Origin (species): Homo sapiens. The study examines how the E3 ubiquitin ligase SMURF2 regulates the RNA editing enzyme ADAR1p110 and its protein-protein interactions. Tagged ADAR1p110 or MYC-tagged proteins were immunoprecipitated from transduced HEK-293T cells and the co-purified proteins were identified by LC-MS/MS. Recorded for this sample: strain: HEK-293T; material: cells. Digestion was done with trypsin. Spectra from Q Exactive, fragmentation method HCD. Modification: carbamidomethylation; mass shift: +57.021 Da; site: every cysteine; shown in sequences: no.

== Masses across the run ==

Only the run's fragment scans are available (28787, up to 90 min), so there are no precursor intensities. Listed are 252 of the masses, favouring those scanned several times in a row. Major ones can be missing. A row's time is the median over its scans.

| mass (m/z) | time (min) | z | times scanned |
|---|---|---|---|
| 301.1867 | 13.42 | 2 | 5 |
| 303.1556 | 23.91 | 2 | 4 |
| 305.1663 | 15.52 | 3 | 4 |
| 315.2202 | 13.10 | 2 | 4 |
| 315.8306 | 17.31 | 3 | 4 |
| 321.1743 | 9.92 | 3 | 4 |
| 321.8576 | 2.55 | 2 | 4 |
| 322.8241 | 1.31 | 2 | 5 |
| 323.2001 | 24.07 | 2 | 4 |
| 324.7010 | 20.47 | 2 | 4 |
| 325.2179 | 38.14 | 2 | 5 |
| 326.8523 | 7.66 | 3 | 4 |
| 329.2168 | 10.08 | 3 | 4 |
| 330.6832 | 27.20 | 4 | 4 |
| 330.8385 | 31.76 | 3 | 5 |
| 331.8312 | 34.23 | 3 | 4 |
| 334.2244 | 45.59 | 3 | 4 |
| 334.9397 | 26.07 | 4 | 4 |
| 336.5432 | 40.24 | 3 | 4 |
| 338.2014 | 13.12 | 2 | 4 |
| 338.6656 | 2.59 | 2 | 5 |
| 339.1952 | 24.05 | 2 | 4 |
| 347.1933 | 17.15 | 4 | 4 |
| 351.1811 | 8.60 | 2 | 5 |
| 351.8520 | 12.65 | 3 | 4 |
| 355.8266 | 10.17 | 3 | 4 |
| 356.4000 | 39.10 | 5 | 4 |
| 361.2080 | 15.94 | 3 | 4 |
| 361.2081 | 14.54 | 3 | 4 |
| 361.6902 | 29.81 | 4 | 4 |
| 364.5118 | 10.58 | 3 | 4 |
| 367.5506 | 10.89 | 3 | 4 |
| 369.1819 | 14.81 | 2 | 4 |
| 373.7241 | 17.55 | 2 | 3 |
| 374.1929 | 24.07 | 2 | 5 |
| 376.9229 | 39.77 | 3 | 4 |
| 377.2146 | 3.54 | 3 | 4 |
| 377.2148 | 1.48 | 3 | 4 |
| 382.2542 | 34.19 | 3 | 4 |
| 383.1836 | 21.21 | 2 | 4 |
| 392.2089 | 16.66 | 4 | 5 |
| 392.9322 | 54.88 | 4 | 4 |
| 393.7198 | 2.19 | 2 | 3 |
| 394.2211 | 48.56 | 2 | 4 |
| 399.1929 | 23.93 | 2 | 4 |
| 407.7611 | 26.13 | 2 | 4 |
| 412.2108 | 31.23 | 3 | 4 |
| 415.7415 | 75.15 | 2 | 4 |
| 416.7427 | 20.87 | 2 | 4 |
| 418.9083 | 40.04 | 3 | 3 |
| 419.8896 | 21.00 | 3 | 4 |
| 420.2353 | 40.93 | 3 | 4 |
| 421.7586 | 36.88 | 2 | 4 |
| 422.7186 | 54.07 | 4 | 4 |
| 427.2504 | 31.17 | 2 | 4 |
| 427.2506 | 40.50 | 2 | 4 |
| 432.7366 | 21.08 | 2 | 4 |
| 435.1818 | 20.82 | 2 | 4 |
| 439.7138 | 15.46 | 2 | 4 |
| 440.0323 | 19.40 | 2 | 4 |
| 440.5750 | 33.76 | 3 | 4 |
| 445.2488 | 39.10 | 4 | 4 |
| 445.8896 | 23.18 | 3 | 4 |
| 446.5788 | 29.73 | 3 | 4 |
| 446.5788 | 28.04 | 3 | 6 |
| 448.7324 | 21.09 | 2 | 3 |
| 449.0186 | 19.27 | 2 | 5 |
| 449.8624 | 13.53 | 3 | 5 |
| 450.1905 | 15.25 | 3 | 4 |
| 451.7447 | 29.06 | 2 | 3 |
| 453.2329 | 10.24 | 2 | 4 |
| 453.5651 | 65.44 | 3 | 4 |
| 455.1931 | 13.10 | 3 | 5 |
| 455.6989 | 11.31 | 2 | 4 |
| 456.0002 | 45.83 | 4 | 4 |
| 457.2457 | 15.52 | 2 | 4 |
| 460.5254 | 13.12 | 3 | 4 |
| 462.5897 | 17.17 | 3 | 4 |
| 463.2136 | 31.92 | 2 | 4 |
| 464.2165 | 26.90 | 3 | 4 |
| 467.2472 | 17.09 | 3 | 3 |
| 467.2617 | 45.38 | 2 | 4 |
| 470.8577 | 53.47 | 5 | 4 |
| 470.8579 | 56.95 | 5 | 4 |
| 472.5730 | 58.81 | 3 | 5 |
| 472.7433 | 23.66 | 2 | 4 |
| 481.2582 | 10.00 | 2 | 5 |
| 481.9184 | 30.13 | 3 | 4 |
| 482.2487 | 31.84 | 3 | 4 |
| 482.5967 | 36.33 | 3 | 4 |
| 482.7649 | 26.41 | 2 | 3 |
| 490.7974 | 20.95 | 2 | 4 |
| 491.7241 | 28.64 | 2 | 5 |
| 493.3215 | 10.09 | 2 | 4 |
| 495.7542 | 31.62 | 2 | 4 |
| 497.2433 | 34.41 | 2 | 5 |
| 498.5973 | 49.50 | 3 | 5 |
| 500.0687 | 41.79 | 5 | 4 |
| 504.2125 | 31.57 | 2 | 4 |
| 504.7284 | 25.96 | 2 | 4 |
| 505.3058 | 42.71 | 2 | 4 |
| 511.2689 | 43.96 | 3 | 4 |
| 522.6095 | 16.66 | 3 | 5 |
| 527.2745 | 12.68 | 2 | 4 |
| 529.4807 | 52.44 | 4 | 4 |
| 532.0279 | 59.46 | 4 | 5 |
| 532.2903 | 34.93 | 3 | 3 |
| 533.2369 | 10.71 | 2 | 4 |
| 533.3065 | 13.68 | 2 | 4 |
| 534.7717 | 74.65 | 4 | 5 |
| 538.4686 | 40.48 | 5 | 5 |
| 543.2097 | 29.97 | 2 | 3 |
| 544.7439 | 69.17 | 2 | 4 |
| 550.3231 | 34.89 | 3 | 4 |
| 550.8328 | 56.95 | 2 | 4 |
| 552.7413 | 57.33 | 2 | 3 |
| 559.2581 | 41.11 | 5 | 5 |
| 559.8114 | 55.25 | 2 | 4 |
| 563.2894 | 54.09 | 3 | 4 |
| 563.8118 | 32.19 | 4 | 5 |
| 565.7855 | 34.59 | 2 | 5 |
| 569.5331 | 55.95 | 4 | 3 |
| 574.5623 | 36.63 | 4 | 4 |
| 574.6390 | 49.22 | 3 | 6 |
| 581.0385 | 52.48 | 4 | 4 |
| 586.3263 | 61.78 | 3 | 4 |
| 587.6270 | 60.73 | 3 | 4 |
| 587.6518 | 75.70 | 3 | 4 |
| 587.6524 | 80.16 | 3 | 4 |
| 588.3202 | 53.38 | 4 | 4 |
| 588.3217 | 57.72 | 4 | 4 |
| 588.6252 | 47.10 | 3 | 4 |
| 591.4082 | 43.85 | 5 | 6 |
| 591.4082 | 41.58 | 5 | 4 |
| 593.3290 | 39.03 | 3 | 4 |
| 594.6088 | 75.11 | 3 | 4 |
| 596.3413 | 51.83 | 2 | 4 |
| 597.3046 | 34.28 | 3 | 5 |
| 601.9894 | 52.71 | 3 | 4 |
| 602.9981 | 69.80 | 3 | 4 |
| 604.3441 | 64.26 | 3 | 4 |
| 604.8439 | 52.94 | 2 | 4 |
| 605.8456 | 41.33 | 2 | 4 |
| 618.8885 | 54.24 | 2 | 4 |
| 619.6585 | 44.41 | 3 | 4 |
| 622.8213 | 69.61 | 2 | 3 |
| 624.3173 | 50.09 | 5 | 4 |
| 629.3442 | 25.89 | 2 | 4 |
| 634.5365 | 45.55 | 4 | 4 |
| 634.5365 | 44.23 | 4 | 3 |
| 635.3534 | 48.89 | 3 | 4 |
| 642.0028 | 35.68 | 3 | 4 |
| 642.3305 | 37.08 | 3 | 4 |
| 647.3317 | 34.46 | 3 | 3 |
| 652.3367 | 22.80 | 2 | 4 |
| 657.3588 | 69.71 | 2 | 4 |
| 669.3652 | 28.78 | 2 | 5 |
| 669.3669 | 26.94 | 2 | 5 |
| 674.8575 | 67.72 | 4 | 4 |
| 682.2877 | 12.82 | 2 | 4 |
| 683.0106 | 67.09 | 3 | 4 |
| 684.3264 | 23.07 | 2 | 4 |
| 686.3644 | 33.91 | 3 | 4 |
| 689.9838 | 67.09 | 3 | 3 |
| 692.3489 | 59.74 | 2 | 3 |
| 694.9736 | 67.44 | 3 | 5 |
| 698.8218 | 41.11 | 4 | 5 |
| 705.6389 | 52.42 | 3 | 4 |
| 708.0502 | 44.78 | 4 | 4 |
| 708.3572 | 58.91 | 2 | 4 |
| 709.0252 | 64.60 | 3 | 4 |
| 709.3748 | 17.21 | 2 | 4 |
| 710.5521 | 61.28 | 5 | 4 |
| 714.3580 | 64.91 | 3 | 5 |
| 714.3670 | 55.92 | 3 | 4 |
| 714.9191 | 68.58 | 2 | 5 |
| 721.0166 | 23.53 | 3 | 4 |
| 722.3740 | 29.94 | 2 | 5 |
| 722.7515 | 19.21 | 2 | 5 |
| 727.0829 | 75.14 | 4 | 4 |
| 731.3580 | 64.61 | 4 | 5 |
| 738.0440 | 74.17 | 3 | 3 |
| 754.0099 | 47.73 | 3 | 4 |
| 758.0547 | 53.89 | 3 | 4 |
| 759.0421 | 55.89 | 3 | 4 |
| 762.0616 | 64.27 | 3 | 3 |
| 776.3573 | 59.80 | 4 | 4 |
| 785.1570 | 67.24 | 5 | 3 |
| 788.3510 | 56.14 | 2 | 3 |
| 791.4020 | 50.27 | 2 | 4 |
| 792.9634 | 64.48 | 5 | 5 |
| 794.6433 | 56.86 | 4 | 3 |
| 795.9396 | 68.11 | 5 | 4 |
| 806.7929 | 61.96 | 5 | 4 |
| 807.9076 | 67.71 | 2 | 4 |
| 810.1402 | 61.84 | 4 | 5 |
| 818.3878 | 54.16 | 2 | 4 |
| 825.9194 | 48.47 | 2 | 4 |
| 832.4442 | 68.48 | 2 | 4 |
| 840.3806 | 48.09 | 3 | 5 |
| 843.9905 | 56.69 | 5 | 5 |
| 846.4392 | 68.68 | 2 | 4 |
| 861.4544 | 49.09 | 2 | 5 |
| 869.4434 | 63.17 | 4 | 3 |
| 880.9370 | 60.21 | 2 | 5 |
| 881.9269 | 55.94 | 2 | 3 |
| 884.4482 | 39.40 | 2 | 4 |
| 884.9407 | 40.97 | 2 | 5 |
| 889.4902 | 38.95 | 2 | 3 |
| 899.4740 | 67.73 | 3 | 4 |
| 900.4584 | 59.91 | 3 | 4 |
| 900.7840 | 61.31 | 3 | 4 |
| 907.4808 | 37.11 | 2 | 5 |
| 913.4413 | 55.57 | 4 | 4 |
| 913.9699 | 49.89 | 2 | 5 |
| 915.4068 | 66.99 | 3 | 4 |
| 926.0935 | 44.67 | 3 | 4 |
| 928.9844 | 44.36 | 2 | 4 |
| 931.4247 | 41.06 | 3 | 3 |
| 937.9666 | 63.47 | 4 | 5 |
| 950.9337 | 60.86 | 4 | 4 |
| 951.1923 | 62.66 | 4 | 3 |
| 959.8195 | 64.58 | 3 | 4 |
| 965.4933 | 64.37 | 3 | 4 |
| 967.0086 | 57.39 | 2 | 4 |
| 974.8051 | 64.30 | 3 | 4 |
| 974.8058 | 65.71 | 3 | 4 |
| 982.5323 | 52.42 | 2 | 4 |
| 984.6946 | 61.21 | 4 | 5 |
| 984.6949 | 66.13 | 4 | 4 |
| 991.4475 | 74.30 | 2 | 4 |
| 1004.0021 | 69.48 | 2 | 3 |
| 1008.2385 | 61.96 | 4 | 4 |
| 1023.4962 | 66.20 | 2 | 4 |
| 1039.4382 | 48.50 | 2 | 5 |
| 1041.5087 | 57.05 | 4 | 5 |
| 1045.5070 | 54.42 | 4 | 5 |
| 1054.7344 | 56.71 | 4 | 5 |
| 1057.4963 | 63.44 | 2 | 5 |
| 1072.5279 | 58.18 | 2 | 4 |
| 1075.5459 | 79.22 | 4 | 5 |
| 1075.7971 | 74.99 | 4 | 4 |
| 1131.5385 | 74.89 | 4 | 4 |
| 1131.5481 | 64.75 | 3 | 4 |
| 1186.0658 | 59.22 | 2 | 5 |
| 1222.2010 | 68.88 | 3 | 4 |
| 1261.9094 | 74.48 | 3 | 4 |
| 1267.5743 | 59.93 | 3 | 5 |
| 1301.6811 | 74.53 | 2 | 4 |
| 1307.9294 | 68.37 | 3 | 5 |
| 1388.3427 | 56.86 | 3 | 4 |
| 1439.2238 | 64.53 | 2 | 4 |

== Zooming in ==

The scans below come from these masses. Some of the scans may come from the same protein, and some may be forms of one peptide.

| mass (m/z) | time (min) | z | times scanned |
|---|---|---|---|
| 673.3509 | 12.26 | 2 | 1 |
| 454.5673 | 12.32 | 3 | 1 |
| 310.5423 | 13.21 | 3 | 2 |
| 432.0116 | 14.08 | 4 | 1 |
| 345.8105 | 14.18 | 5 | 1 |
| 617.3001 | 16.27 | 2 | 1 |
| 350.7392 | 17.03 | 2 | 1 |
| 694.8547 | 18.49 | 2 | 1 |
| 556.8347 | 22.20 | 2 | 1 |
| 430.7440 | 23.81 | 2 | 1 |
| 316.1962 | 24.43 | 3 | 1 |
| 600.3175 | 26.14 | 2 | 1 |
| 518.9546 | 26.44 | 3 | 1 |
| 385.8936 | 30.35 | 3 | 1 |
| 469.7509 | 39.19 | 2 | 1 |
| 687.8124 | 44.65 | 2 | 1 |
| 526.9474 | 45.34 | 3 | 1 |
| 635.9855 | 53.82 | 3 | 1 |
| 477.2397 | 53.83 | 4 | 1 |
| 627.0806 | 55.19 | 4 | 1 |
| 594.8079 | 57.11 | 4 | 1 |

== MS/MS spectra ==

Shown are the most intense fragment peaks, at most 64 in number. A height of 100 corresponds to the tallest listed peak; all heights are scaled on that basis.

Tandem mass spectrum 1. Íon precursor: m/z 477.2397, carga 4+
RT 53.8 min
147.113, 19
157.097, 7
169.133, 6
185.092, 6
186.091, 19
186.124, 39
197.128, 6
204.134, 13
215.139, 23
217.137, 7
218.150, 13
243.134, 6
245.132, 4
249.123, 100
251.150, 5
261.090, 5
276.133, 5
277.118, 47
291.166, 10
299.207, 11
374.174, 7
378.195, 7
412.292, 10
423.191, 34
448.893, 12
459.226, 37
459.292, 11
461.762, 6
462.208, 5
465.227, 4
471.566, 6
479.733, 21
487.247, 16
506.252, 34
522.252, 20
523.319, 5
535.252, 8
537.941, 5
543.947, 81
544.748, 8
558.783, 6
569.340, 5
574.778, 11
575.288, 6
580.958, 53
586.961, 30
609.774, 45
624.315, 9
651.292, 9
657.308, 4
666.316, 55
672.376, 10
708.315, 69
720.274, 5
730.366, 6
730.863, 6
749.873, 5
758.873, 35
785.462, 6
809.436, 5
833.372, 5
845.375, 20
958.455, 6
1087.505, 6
Labelled peaks:
- 147.113: y1 +K
- 204.134: y2 +G
- 291.166: y3 +S
- 378.195: y4 +S
- 465.227: y5 +S
- 522.252: y6 +G
- 651.292: y7 +E
- 708.315: y8 +G
- 845.375: y9 +H
- 423.191: y9^2+
- 958.455: y10 +L
- 479.733: y10^2+
- 1087.505: y11 +E
- 609.774: y12^2+ +M
- 666.316: y13^2+ +L
- 730.366: y14^2+ +K
- 487.247: y14^3+
- 758.873: y15^2+ +G
- 506.252: y15^3+
- 543.947: y16^3+ +L
- 586.961: y17^3+ +E
- 277.118: b2 +FE
- 186.124: y2-H2O
- 535.252: y11-H2O^2+
- 657.308: y13-H2O^2+
- 749.873: y15-H2O^2+
- 249.123: a2
- 215.139: internal EL-CO
- 217.137: internal LM-CO
- 243.134: internal EL
- 245.132: internal LM
- 251.150: internal LH
- 261.090: internal ME
- 299.207: internal LGK
- 374.174: internal LME
- 412.292: internal LGKL
- 730.863: y14^2+ isotope
Assignment: FELGKLMELHGEGSSSGK (99%)

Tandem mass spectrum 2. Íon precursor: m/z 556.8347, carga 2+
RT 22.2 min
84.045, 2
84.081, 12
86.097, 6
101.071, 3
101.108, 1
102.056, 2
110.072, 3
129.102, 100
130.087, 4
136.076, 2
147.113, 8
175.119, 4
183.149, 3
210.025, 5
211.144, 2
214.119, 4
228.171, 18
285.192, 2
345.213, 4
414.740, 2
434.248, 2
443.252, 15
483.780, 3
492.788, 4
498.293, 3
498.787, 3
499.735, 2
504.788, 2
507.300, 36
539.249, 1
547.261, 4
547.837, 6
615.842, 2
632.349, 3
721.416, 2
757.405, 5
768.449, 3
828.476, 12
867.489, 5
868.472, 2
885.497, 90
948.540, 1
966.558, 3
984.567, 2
Labelled peaks:
- 147.113: y1 +K
- 345.213: y3 +PT
- 632.349: y5 +RM
- 828.476: y7 +PV
- 414.740: y7^2+
- 885.497: y8 +G
- 443.252: y8^2+
- 507.300: y9^2+ +K
- 228.171: b2 +VK
- 285.192: b3 +G
- 768.449: b7
- 966.558: b9 +PT
- 483.780: b9^2+
- 129.102: y1-H2O
- 130.087: y1-NH3
- 867.489: y8-H2O
- 868.472: y8-NH3
- 434.248: y8-H2O^2+
- 498.293: y9-H2O^2+
- 498.787: y9-NH3^2+
- 211.144: b2-NH3
- 948.540: b9-H2O
- 84.081: Imm-K-NH3
- 101.108: Imm-K
Assignment: VKGPVRMPTK (99%)

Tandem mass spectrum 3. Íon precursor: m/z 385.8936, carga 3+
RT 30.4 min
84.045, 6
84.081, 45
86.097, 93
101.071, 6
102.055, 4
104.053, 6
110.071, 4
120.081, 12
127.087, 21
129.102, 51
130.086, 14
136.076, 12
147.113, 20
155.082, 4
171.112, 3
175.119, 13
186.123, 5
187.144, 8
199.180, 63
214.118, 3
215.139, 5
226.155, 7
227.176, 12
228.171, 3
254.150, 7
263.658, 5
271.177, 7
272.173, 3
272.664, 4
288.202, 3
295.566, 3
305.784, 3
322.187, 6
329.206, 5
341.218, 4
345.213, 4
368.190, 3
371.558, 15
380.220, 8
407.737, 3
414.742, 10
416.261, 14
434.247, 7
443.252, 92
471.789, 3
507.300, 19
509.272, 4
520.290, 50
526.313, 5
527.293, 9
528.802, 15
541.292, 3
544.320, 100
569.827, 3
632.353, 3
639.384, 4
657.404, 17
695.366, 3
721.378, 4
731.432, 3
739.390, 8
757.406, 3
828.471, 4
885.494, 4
Relative to scan 2, this peptide measures about 43.00 Da heavier. The peaks in common include that scan's y1, y3, y5, y7, y7^2+, y8 and y8^2+. Moved by the same mass, divided by the ion's charge: scan 2's b2 to 271.177, y9^2+ to 528.802.
Labelled peaks:
- 147.113: y1 +K
- 345.213: y3 +PT
- 632.353: y5 +RM
- 828.471: y7 +PV
- 414.742: y7^2+
- 885.494: y8 +G
- 443.252: y8^2+
- 528.802: y9^2+ +K(carb)
- 271.177: b2 +VK(carb)
- 129.102: y1-H2O
- 130.086: y1-NH3
- 434.247: y8-H2O^2+
- 520.290: y9-NH3^2+
- 254.150: b2-NH3
- 127.087: b2-H2O^2+
- 380.220: p-NH3^3+
- 84.081: Imm-K-NH3
- 104.053: Imm-M
Assignment: VK(carb)GPVRMPTK (75%) or (carb)-VKGPVRMPTK (15%)

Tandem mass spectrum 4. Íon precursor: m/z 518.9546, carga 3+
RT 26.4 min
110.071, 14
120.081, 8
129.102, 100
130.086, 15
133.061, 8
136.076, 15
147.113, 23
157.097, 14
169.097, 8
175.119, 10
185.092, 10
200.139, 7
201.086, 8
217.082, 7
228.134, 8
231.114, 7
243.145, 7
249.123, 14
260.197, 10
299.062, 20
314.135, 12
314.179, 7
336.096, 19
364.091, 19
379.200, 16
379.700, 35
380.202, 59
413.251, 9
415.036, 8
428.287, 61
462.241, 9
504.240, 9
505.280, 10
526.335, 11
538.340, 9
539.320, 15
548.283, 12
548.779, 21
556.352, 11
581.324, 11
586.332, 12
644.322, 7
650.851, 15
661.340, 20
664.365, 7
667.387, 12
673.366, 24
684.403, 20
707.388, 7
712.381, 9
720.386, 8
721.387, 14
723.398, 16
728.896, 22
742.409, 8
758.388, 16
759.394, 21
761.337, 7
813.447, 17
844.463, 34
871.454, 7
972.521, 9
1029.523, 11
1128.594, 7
Labelled peaks:
- 147.113: y1 +K
- 260.197: y2 +L
- 428.287: y4 +PA
- 684.403: y6 +QQ
- 813.447: y7 +E
- 1029.523: y9 +SE
- 1128.594: y10 +V
- 664.365: y12^2+ +KA
- 721.387: y13^2+ +N
- 228.134: b2 +IN
- 526.335: b5 +KAV
- 742.409: b7 +SE
- 871.454: b8 +E
- 129.102: y1-H2O
- 130.086: y1-NH3
- 539.320: y5-NH3
- 712.381: y13-H2O^2+
- 200.139: a2
- 413.251: internal NKAV
Assignment: INKAVSEEQQPALK (99%)

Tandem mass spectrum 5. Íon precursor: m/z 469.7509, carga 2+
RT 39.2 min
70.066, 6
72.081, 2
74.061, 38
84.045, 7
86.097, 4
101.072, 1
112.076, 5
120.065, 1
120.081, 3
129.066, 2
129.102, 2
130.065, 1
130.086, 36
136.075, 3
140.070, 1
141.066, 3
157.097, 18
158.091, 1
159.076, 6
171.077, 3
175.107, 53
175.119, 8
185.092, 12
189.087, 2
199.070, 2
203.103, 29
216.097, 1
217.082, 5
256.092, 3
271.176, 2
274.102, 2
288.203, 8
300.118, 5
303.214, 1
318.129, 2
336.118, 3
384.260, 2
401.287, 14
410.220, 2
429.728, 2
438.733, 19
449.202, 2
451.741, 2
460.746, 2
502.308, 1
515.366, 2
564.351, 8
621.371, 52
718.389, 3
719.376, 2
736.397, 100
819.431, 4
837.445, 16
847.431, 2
Labelled peaks:
- 175.119: y1 +R
- 288.203: y2 +L
- 401.287: y3 +L
- 564.351: y4 +Y
- 621.371: y5 +G
- 736.397: y6 +D
- 837.445: y7 +T
- 203.103: b2 +TT
- 318.129: b3 +D
- 158.091: y1-NH3
- 271.176: y2-NH3
- 384.260: y3-NH3
- 718.389: y6-H2O
- 719.376: y6-NH3
- 819.431: y7-H2O
- 410.220: y7-H2O^2+
- 185.092: b2-H2O
- 300.118: b3-H2O
- 74.061: a1
- 175.107: a2
- 460.746: p-H2O^2+
- 189.087: internal TD-CO
- 199.070: internal TD-H2O
- 217.082: internal TD
- 256.092: internal TDG-H2O
- 274.102: internal TDG
- 336.118: internal DGY
- 449.202: internal DGYL
- 86.097: Imm-L/I
- 136.075: Imm-Y
Assignment: TTDGYLLR (99%)

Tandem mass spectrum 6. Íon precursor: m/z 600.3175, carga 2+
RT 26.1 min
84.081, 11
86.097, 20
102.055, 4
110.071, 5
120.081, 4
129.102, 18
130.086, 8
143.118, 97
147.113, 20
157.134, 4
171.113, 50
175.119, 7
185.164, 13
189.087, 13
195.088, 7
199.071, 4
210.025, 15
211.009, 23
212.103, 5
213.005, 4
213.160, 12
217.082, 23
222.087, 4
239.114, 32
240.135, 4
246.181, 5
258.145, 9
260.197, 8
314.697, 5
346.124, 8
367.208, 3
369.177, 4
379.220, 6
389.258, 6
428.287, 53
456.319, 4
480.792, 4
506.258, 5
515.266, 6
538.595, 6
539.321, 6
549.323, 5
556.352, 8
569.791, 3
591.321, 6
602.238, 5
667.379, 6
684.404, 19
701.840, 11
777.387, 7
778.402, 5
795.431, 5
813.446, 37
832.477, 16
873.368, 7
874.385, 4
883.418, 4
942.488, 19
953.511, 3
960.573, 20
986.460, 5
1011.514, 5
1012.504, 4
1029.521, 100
Relative to scan 4, the neutral mass is about 355.22 Da lighter. The peaks in common include that scan's y1, y2, y4, y6, y7 and y9. Moved by the same mass: that scan's b5 to 171.113 (b2 here).
Labelled peaks:
- 147.113: y1 +K
- 260.197: y2 +L
- 428.287: y4 +PA
- 684.404: y6 +QQ
- 813.446: y7 +E
- 942.488: y8 +E
- 1029.521: y9 +S
- 515.266: y9^2+
- 171.113: b2 +AV
- 258.145: b3 +S
- 129.102: y1-H2O
- 130.086: y1-NH3
- 539.321: y5-NH3
- 667.379: y6-NH3
- 795.431: y7-H2O
- 1011.514: y9-H2O
- 506.258: y9-H2O^2+
- 240.135: b3-H2O
- 369.177: b4-H2O
- 143.118: a2
- 189.087: internal SE-CO
- 199.071: internal SE-H2O
- 217.082: internal SE
- 346.124: internal SEE
- 84.081: Imm-K-NH3
- 86.097: Imm-L/I
- 102.055: Imm-E
Assignment: AVSEEQQPALK (99%)

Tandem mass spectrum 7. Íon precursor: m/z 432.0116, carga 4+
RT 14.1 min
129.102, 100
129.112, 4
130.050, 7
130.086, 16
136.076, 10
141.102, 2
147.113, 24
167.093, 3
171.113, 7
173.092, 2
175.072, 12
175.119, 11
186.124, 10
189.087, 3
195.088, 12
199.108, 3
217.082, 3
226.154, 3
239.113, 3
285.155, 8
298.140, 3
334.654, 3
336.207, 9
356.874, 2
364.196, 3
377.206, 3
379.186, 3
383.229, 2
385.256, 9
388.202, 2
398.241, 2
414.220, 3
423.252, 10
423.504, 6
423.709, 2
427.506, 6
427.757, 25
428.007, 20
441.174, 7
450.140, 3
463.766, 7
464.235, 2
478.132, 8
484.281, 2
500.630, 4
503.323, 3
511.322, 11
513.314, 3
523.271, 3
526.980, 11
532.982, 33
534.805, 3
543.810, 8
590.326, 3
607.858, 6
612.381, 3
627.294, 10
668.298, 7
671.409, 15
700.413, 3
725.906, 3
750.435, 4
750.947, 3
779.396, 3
Labelled peaks:
- 147.113: y1 +K
- 503.323: y4 +EVK
- 671.409: y6 +PA
- 336.207: y6^2+
- 543.810: y10^2+
- 607.858: y11^2+ +K
- 750.435: y14^2+ +TAI
- 500.630: y14^3+
- 532.982: y15^3+ +P
- 226.154: b2 +KP
- 398.241: b4 +TA
- 511.322: b5 +I
- 463.766: b9^2+
- 725.906: b14^2+
- 484.281: b14^3+
- 526.980: b15^3+ +K
- 129.102: y1-H2O
- 130.086: y1-NH3
- 534.805: y10-H2O^2+
- 427.506: p-H2O^4+
- 427.757: p-NH3^4+
- 298.140: internal PAE
- 383.229: internal PTAI
- 428.007: p-NH3^4+ isotope
Assignment: KPTAIKTEGKPAEVKK (99%)

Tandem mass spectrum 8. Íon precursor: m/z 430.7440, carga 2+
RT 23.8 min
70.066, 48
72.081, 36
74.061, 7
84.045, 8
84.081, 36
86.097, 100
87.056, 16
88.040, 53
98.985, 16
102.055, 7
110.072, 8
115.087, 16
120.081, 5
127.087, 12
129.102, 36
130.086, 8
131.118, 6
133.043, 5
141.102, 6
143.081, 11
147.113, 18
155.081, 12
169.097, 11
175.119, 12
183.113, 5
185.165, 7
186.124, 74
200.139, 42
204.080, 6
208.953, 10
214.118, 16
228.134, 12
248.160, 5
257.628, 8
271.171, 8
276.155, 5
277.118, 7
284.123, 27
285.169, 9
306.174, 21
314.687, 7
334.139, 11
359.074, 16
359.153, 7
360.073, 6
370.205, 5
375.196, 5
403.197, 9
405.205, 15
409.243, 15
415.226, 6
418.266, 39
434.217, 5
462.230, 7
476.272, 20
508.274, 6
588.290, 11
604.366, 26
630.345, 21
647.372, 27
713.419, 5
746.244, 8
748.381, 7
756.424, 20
Labelled peaks:
- 147.113: y1 +K
- 276.155: y2 +E
- 476.272: y4 +SL
- 647.372: y5 +K(carb)
- 214.118: b2 +NV
- 129.102: y1-H2O
- 130.086: y1-NH3
- 630.345: y5-NH3
- 87.056: a1
- 186.124: a2
- 72.081: Imm-V
- 84.045: Imm-E-H2O
- 84.081: Imm-K-NH3
- 86.097: Imm-L/I
- 102.055: Imm-E
Assignment: NVK(carb)SLEK (60%)

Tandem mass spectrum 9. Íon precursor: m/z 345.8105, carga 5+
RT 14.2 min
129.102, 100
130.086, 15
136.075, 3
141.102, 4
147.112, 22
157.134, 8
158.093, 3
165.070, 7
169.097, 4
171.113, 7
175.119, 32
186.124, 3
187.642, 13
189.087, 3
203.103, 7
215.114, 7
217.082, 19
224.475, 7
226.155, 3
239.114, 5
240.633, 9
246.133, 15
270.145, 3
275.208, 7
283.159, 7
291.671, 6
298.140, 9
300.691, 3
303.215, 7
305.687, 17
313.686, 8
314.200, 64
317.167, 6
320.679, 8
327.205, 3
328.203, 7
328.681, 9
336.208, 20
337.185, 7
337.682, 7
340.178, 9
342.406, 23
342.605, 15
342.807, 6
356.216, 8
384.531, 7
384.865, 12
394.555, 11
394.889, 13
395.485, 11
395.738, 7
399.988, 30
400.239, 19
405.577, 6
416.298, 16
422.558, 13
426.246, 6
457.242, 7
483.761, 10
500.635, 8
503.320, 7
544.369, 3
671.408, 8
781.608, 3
The same neutral mass as scan 7, at another charge and at about the same time. Shared peaks include that scan's b2, y1, y4, y6, y6^2+ and y14^3+.
Labelled peaks:
- 147.112: y1 +K
- 275.208: y2 +K
- 187.642: y3^2+ +V
- 503.320: y4 +E
- 671.408: y6 +PA
- 336.208: y6^2+
- 224.475: y6^3+
- 405.577: y11^3+
- 500.635: y14^3+ +TAI
- 226.155: b2 +KP
- 327.205: b3 +T
- 129.102: y1-H2O
- 130.086: y1-NH3
- 342.406: p-NH3^5+
- 342.605: p-NH3^5+ isotope
- 342.807: p-NH3^5+ 2nd isotope
Assignment: KPTAIKTEGKPAEVKK (99%)

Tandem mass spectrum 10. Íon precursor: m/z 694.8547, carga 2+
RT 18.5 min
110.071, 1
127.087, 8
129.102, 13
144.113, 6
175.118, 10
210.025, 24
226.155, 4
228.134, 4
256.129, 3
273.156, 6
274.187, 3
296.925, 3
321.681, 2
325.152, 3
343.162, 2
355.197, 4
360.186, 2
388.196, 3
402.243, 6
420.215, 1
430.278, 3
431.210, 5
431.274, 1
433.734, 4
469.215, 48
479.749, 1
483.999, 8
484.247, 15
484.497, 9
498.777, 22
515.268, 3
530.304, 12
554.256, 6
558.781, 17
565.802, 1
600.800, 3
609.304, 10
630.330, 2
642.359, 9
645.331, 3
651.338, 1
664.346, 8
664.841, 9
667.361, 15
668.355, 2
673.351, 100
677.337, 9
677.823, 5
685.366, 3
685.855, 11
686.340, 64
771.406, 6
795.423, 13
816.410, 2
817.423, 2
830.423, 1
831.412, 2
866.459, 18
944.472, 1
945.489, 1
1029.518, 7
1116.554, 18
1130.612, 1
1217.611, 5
Labelled peaks:
- 175.118: y1 +R
- 274.187: y2 +V
- 402.243: y3 +Q
- 530.304: y4 +Q
- 667.361: y5 +H
- 795.423: y6 +Q
- 866.459: y7 +A
- 433.734: y7^2+
- 1029.518: y8 +Y
- 515.268: y8^2+
- 1116.554: y9 +S
- 558.781: y9^2+
- 1217.611: y10 +T
- 609.304: y10^2+
- 273.156: b2 +K(carb)T
- 360.186: b3 +S
- 256.129: b2-NH3
- 343.162: b3-NH3
- 144.113: a1
- 685.855: p-H2O^2+
- 686.340: p-NH3^2+
- 110.071: Imm-H
Assignment: K(carb)TSYAQHQQVR (80%) or (carb)-KTSYAQHQQVR (10%)

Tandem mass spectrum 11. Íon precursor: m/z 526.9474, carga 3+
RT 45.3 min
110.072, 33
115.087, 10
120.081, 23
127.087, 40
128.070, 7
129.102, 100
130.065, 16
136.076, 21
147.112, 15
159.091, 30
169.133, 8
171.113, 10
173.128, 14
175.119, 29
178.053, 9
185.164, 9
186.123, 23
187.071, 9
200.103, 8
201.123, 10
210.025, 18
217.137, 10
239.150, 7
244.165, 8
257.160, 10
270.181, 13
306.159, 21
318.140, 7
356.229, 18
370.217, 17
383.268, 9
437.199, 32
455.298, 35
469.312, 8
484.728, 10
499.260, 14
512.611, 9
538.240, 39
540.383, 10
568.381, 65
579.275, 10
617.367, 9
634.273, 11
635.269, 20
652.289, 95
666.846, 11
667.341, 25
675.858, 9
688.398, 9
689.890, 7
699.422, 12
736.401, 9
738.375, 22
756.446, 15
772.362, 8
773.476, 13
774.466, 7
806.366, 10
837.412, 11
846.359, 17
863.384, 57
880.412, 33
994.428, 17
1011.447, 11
Labelled peaks: no assignments
Assignment: no peptide assigned

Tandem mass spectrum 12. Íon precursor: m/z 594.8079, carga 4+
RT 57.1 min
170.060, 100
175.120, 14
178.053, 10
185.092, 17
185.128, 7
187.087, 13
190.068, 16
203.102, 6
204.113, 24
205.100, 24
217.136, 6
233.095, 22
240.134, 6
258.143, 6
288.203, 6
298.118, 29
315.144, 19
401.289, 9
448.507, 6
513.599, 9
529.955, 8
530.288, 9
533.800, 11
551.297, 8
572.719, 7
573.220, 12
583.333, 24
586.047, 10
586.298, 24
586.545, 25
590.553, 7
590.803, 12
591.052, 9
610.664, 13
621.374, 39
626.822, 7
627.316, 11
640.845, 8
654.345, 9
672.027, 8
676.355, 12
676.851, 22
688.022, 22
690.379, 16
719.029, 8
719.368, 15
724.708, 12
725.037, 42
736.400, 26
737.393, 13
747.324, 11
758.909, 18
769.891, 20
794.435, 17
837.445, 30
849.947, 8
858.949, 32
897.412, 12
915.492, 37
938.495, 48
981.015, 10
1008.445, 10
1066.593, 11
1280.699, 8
Against scan 5, the neutral mass is about 1437.72 Da heavier. Recurring here: scan 5's y1, y2, y3, y5, y6 and y7.
Labelled peaks:
- 175.120: y1 +R
- 288.203: y2 +L
- 401.289: y3 +L
- 621.374: y5 +GY
- 736.400: y6 +D
- 837.445: y7 +T
- 938.495: y8 +T
- 1066.593: y9 +K
- 533.800: y9^2+
- 583.333: y10^2+ +V
- 1280.699: y11 +D
- 640.845: y11^2+
- 690.379: y12^2+ +V
- 758.909: y13^2+ +H
- 794.435: y14^2+ +A
- 529.955: y14^3+
- 858.949: y15^2+ +E
- 915.492: y16^2+ +I
- 610.664: y16^3+
- 981.015: y17^2+ +M
- 654.345: y17^3+
- 688.022: y18^3+ +T
- 315.144: b2 +WQ
- 719.368: y6-NH3
- 849.947: y15-H2O^2+
- 298.118: b2-NH3
- 590.553: p-NH3^4+
- 185.092: internal TT-H2O
- 203.102: internal TT
- 205.100: internal TM-CO
- 233.095: internal TM
- 530.288: y14^3+ isotope
- 590.803: p-NH3^4+ isotope
- 591.052: p-NH3^4+ 2nd isotope
Assignment: WQTMIEAHVDVKTTDGYLLR (99%)

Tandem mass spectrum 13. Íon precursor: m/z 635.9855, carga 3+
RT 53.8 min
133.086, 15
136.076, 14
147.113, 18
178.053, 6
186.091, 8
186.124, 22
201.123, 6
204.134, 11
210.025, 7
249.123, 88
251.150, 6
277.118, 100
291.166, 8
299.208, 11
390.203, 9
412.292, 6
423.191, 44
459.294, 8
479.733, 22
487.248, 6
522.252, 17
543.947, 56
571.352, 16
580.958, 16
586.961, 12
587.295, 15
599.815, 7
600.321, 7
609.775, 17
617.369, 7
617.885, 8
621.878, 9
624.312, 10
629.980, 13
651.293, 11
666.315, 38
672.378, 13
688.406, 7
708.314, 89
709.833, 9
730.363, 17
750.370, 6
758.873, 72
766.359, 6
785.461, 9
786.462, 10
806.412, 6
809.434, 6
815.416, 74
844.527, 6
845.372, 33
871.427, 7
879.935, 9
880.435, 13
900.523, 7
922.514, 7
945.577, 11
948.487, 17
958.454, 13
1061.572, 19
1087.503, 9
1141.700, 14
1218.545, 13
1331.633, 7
The same neutral mass as scan 1, at another charge and at about the same time. Recurring here: scan 1's y10^2+, y11, y12^2+, y13^2+, y14^2+, y15^2+, y16^3+ and y17^3+.
Labelled peaks:
- 147.113: y1 +K
- 204.134: y2 +G
- 291.166: y3 +S
- 522.252: y6 +GSS
- 651.293: y7 +E
- 708.314: y8 +G
- 845.372: y9 +H
- 423.191: y9^2+
- 958.454: y10 +L
- 479.733: y10^2+
- 1087.503: y11 +E
- 1218.545: y12 +M
- 609.775: y12^2+
- 1331.633: y13 +L
- 666.315: y13^2+
- 730.363: y14^2+ +K
- 758.873: y15^2+ +G
- 815.416: y16^2+ +L
- 543.947: y16^3+
- 879.935: y17^2+ +E
- 586.961: y17^3+
- 277.118: b2 +FE
- 390.203: b3 +L
- 688.406: b6 +GKL
- 948.487: b8 +ME
- 1061.572: b9 +L
- 599.815: b10^2+ +H
- 186.124: y2-H2O
- 750.370: y15-NH3^2+
- 806.412: y16-H2O^2+
- 249.123: a2
- 629.980: p-H2O^3+
- 251.150: internal LH
- 299.208: internal LGK
- 412.292: internal LGKL
- 587.295: y17^3+ isotope
- 600.321: b10^2+ isotope
- 880.435: y17^2+ isotope
Assignment: FELGKLMELHGEGSSSGK (99%)

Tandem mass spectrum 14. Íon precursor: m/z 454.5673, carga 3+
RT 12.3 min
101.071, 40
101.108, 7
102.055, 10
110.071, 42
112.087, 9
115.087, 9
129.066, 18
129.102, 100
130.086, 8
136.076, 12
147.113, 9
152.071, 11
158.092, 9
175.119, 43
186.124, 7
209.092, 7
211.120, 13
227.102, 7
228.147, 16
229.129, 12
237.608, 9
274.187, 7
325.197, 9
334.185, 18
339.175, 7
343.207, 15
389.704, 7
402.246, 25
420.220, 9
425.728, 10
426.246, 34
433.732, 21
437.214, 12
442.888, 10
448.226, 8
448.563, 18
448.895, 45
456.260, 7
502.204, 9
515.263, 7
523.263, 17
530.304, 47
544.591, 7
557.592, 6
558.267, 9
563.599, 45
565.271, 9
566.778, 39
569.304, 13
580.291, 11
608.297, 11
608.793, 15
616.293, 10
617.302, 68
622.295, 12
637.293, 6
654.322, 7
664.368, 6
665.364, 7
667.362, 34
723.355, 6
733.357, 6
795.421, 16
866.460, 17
Labelled peaks: no assignments
Assignment: no confident match

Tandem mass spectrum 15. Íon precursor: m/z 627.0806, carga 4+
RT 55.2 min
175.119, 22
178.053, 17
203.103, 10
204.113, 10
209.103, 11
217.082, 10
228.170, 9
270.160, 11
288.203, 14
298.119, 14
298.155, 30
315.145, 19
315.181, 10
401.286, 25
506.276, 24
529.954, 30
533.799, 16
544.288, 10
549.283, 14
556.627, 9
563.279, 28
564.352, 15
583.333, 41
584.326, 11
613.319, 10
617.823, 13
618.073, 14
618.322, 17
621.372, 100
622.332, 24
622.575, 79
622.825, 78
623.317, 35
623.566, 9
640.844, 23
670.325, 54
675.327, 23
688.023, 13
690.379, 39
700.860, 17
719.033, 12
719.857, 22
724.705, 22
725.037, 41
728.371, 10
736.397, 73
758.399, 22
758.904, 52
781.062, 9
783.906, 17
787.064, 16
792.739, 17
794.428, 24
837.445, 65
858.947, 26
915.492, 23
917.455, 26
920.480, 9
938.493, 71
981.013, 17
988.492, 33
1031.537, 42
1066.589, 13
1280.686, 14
Labelled peaks:
- 175.119: y1 +R
- 288.203: y2 +L
- 401.286: y3 +L
- 564.352: y4 +Y
- 621.372: y5 +G
- 736.397: y6 +D
- 837.445: y7 +T
- 938.493: y8 +T
- 1066.589: y9 +K
- 533.799: y9^2+
- 583.333: y10^2+ +V
- 1280.686: y11 +D
- 640.844: y11^2+
- 690.379: y12^2+ +V
- 758.904: y13^2+ +H
- 506.276: y13^3+
- 794.428: y14^2+ +A
- 529.954: y14^3+
- 858.947: y15^2+ +E
- 915.492: y16^2+ +I
- 981.013: y17^2+ +M
- 1031.537: y18^2+ +T
- 688.023: y18^3+
- 792.739: y20^3+ +WQ
- 315.181: b2 +KW
- 544.288: b4 +QT
- 675.327: b5 +M
- 917.455: b7 +IE
- 988.492: b8 +A
- 563.279: b9^2+ +H
- 670.325: b11^2+ +VD
- 719.857: b12^2+ +V
- 783.906: b13^2+ +K
- 556.627: b14^3+ +T
- 920.480: y8-H2O
- 298.155: b2-NH3
- 622.332: p-H2O^4+
- 622.575: p-NH3^4+
- 203.103: internal TT
- 209.103: internal AH
- 217.082: internal TD
- 228.170: internal VK
- 315.145: internal WQ
- 622.825: p-NH3^4+ isotope
Assignment: KWQTMIEAHVDVKTTDGYLLR isolated at M+1 (99%)

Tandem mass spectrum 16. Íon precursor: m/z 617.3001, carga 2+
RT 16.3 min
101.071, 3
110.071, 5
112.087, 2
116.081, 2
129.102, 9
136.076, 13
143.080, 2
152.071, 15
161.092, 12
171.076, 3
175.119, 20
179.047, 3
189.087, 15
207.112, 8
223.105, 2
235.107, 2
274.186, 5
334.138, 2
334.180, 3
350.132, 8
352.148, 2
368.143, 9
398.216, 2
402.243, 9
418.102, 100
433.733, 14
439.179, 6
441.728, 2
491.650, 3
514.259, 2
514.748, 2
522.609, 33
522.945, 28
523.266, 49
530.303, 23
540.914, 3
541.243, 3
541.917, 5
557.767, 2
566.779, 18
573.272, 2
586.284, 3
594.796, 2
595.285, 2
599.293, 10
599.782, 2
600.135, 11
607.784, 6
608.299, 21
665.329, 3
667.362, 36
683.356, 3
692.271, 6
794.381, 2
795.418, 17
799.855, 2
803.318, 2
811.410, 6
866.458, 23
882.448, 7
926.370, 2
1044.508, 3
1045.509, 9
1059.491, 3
Labelled peaks: no assignments
Assignment: none found

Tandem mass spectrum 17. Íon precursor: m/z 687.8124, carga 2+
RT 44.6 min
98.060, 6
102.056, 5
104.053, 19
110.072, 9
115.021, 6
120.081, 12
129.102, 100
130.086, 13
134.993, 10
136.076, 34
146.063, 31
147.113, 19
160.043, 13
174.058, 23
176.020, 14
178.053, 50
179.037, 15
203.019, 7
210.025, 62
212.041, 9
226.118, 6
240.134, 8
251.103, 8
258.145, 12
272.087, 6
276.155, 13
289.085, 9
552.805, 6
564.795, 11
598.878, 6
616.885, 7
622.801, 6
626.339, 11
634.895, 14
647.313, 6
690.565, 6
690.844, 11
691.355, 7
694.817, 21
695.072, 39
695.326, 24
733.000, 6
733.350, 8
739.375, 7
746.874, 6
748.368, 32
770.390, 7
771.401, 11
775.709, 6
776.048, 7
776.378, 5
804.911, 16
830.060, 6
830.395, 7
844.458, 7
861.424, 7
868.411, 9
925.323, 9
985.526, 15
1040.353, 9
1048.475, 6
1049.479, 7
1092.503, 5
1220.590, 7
Labelled peaks: no assignments
Assignment: none found

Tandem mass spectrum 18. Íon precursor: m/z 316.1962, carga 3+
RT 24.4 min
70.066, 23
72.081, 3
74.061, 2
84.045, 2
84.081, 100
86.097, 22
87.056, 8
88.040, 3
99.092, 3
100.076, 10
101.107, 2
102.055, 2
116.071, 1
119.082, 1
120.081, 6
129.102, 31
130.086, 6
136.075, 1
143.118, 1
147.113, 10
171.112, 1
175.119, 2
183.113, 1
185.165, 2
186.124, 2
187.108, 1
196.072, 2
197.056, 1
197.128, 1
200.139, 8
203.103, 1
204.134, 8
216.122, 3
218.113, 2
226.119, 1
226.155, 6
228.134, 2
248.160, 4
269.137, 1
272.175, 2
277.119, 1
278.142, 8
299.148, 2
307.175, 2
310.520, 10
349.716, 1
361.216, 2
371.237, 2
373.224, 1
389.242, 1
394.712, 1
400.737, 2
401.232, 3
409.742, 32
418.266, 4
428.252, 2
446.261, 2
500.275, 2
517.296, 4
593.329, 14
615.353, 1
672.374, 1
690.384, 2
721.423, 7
Labelled peaks:
- 147.113: y1 +K
- 74.061: y1^2+
- 204.134: y2 +G
- 446.261: y4 +EL
- 593.329: y5 +F
- 721.423: y6 +K
- 361.216: y6^2+
- 409.742: y7^2+ +P
- 226.155: b2 +KP
- 400.737: b7^2+
- 129.102: y1-H2O
- 130.086: y1-NH3
- 186.124: y2-H2O
- 187.108: y2-NH3
- 428.252: y4-H2O
- 401.232: y7-NH3^2+
- 101.107: a1
- 310.520: p-NH3^3+
- 143.118: internal LG-CO
- 171.112: internal LG
- 277.119: internal FE
- 373.224: internal PKF
- 615.353: internal PKFEL
- 672.374: internal PKFELG
- 70.066: Imm-P
- 84.045: Imm-E-H2O
- 84.081: Imm-K-NH3
- 86.097: Imm-L/I
- 102.055: Imm-E
- 120.081: Imm-F
Assignment: KPKFELGK (99%)

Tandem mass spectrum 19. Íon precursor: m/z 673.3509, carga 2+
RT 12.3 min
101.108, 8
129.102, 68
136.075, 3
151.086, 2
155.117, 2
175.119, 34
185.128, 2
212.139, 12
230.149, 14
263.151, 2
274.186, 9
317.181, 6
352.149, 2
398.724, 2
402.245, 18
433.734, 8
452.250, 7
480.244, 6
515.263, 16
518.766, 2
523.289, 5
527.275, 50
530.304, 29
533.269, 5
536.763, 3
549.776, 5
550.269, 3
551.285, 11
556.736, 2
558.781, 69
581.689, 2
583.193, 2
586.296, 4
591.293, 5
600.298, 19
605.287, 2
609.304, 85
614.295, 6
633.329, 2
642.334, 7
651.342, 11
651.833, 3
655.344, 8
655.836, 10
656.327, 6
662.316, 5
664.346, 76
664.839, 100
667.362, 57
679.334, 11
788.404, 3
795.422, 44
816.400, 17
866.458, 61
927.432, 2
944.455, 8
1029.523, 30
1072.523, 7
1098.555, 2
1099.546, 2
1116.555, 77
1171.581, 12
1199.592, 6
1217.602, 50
Labelled peaks:
- 175.119: y1 +R
- 274.186: y2 +V
- 402.245: y3 +Q
- 530.304: y4 +Q
- 667.362: y5 +H
- 795.422: y6 +Q
- 866.458: y7 +A
- 433.734: y7^2+
- 1029.523: y8 +Y
- 515.263: y8^2+
- 1116.555: y9 +S
- 558.781: y9^2+
- 1217.602: y10 +T
- 609.304: y10^2+
- 230.149: b2 +KT
- 317.181: b3 +S
- 480.244: b4 +Y
- 551.285: b5 +A
- 679.334: b6 +Q
- 816.400: b7 +H
- 944.455: b8 +Q
- 1072.523: b9 +Q
- 536.763: b9^2+
- 1171.581: b10 +V
- 586.296: b10^2+
- 549.776: y9-H2O^2+
- 550.269: y9-NH3^2+
- 1199.592: y10-H2O
- 600.298: y10-H2O^2+
- 212.139: b2-H2O
- 533.269: b5-H2O
- 662.316: b6-NH3
- 927.432: b8-NH3
- 101.108: a1
- 452.250: a4
- 523.289: a5
- 651.342: a6
- 788.404: a7
- 664.346: p-H2O^2+
- 664.839: p-NH3^2+
- 352.149: internal TSY
- 136.075: Imm-Y
Assignment: KTSYAQHQQVR (99%)

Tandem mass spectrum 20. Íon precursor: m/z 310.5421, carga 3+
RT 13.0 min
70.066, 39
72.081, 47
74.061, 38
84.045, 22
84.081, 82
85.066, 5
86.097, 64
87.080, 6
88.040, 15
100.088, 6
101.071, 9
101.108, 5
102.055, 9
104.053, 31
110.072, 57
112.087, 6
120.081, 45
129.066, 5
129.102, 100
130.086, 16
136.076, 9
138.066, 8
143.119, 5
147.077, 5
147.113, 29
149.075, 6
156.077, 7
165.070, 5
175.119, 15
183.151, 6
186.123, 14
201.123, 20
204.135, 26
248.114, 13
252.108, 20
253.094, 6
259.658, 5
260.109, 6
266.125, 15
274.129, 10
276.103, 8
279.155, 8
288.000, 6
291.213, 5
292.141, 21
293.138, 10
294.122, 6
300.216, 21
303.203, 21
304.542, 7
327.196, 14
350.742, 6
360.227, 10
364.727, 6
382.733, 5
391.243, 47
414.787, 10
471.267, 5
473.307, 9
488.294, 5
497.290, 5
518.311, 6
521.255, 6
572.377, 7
Labelled peaks:
- 147.113: y1 +K
- 74.061: y1^2+
- 204.135: y2 +G
- 303.203: y3 +V
- 473.307: y5 +GI
- 572.377: y6 +V
- 350.742: y7^2+ +K
- 414.787: y8^2+ +K
- 129.102: y1-H2O
- 130.086: y1-NH3
- 186.123: y2-H2O
- 304.542: p-H2O^3+
- 72.081: Imm-V
- 84.081: Imm-K-NH3
- 86.097: Imm-L/I
- 101.108: Imm-K
Assignment: TKKVGIVGK (99%)

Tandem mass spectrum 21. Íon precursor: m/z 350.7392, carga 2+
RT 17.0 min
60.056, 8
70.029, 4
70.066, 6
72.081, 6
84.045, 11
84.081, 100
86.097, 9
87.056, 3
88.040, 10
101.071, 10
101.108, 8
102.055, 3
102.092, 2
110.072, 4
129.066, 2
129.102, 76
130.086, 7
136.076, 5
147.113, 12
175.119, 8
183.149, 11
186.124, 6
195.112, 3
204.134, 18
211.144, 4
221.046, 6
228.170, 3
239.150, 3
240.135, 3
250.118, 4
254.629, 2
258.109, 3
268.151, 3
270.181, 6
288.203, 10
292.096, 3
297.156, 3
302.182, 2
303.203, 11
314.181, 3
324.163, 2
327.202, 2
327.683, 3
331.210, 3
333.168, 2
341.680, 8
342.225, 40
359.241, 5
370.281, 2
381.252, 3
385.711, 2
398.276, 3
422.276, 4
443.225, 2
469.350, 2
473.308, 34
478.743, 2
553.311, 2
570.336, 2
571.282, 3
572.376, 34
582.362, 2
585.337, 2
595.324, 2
Compared with scan 20, this peptide measures about 229.14 Da lighter. Recurring here: scan 20's y1, y2, y3, y5 and y6.
Labelled peaks:
- 147.113: y1 +K
- 204.134: y2 +G
- 303.203: y3 +V
- 473.308: y5 +GI
- 572.376: y6 +V
- 228.170: b2 +KV
- 398.276: b4 +GI
- 129.102: y1-H2O
- 130.086: y1-NH3
- 186.124: y2-H2O
- 211.144: b2-NH3
- 381.252: b4-NH3
- 101.108: a1
- 370.281: a4
- 342.225: p-NH3^2+
- 270.181: internal VGI
- 327.202: internal GIVG
- 72.081: Imm-V
- 84.081: Imm-K-NH3
- 86.097: Imm-L/I
Assignment: KVGIVGK (99%)

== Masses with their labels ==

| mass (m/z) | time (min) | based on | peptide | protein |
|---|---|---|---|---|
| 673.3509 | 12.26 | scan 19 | KTSYAQHQQVR | RPS3A |
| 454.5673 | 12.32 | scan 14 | unassigned | - |
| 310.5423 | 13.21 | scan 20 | TKKVGIVGK | RPL37A |
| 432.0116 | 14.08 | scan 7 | KPTAIKTEGKPAEVKK | MAP4 |
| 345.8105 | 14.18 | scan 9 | KPTAIKTEGKPAEVKK | MAP4 |
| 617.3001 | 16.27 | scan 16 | unassigned | - |
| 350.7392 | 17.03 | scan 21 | KVGIVGK | RPL37A |
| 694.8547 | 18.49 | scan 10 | K(carb)TSYAQHQQVR (site uncertain) | RPS3A |
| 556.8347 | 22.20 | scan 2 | VKGPVRMPTK | RPS20 |
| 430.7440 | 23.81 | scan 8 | NVK(carb)SLEK (uncertain) | RPS20, if the peptide is right |
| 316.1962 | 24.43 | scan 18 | KPKFELGK | RPS3A |
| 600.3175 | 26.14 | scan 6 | AVSEEQQPALK | ABCF1 |
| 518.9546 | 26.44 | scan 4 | INKAVSEEQQPALK | ABCF1 |
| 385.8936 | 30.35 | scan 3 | VK(carb)GPVRMPTK (site uncertain) | RPS20 |
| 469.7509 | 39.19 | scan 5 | TTDGYLLR | RPS3A |
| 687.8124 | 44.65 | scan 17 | unassigned | - |
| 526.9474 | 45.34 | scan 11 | unassigned | - |
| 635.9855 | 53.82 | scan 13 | FELGKLMELHGEGSSSGK | RPS3A |
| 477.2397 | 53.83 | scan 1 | FELGKLMELHGEGSSSGK | RPS3A |
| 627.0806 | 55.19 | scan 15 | KWQTMIEAHVDVKTTDGYLLR isolated at M+1 | RPS3A |
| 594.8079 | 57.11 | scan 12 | WQTMIEAHVDVKTTDGYLLR | RPS3A |

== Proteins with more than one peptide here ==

- Scans 1, 5, 10, 12, 13, 15, 18 and 19: 6 peptides of Small ribosomal subunit protein eS1 (RPS3A, P61247). These scans cover residues 116-136, 152-162 and 220-240 of its 264 residues.
- Scans 4 and 6: 2 peptides of ATP-binding cassette sub-family F member 1 (ABCF1, Q8NE71). These scans cover residues 161-174 of its 845 residues.
- Scans 20 and 21: 2 peptides of Large ribosomal subunit protein eL43 (RPL37A, P61513). These scans cover residues 5-13 of its 92 residues.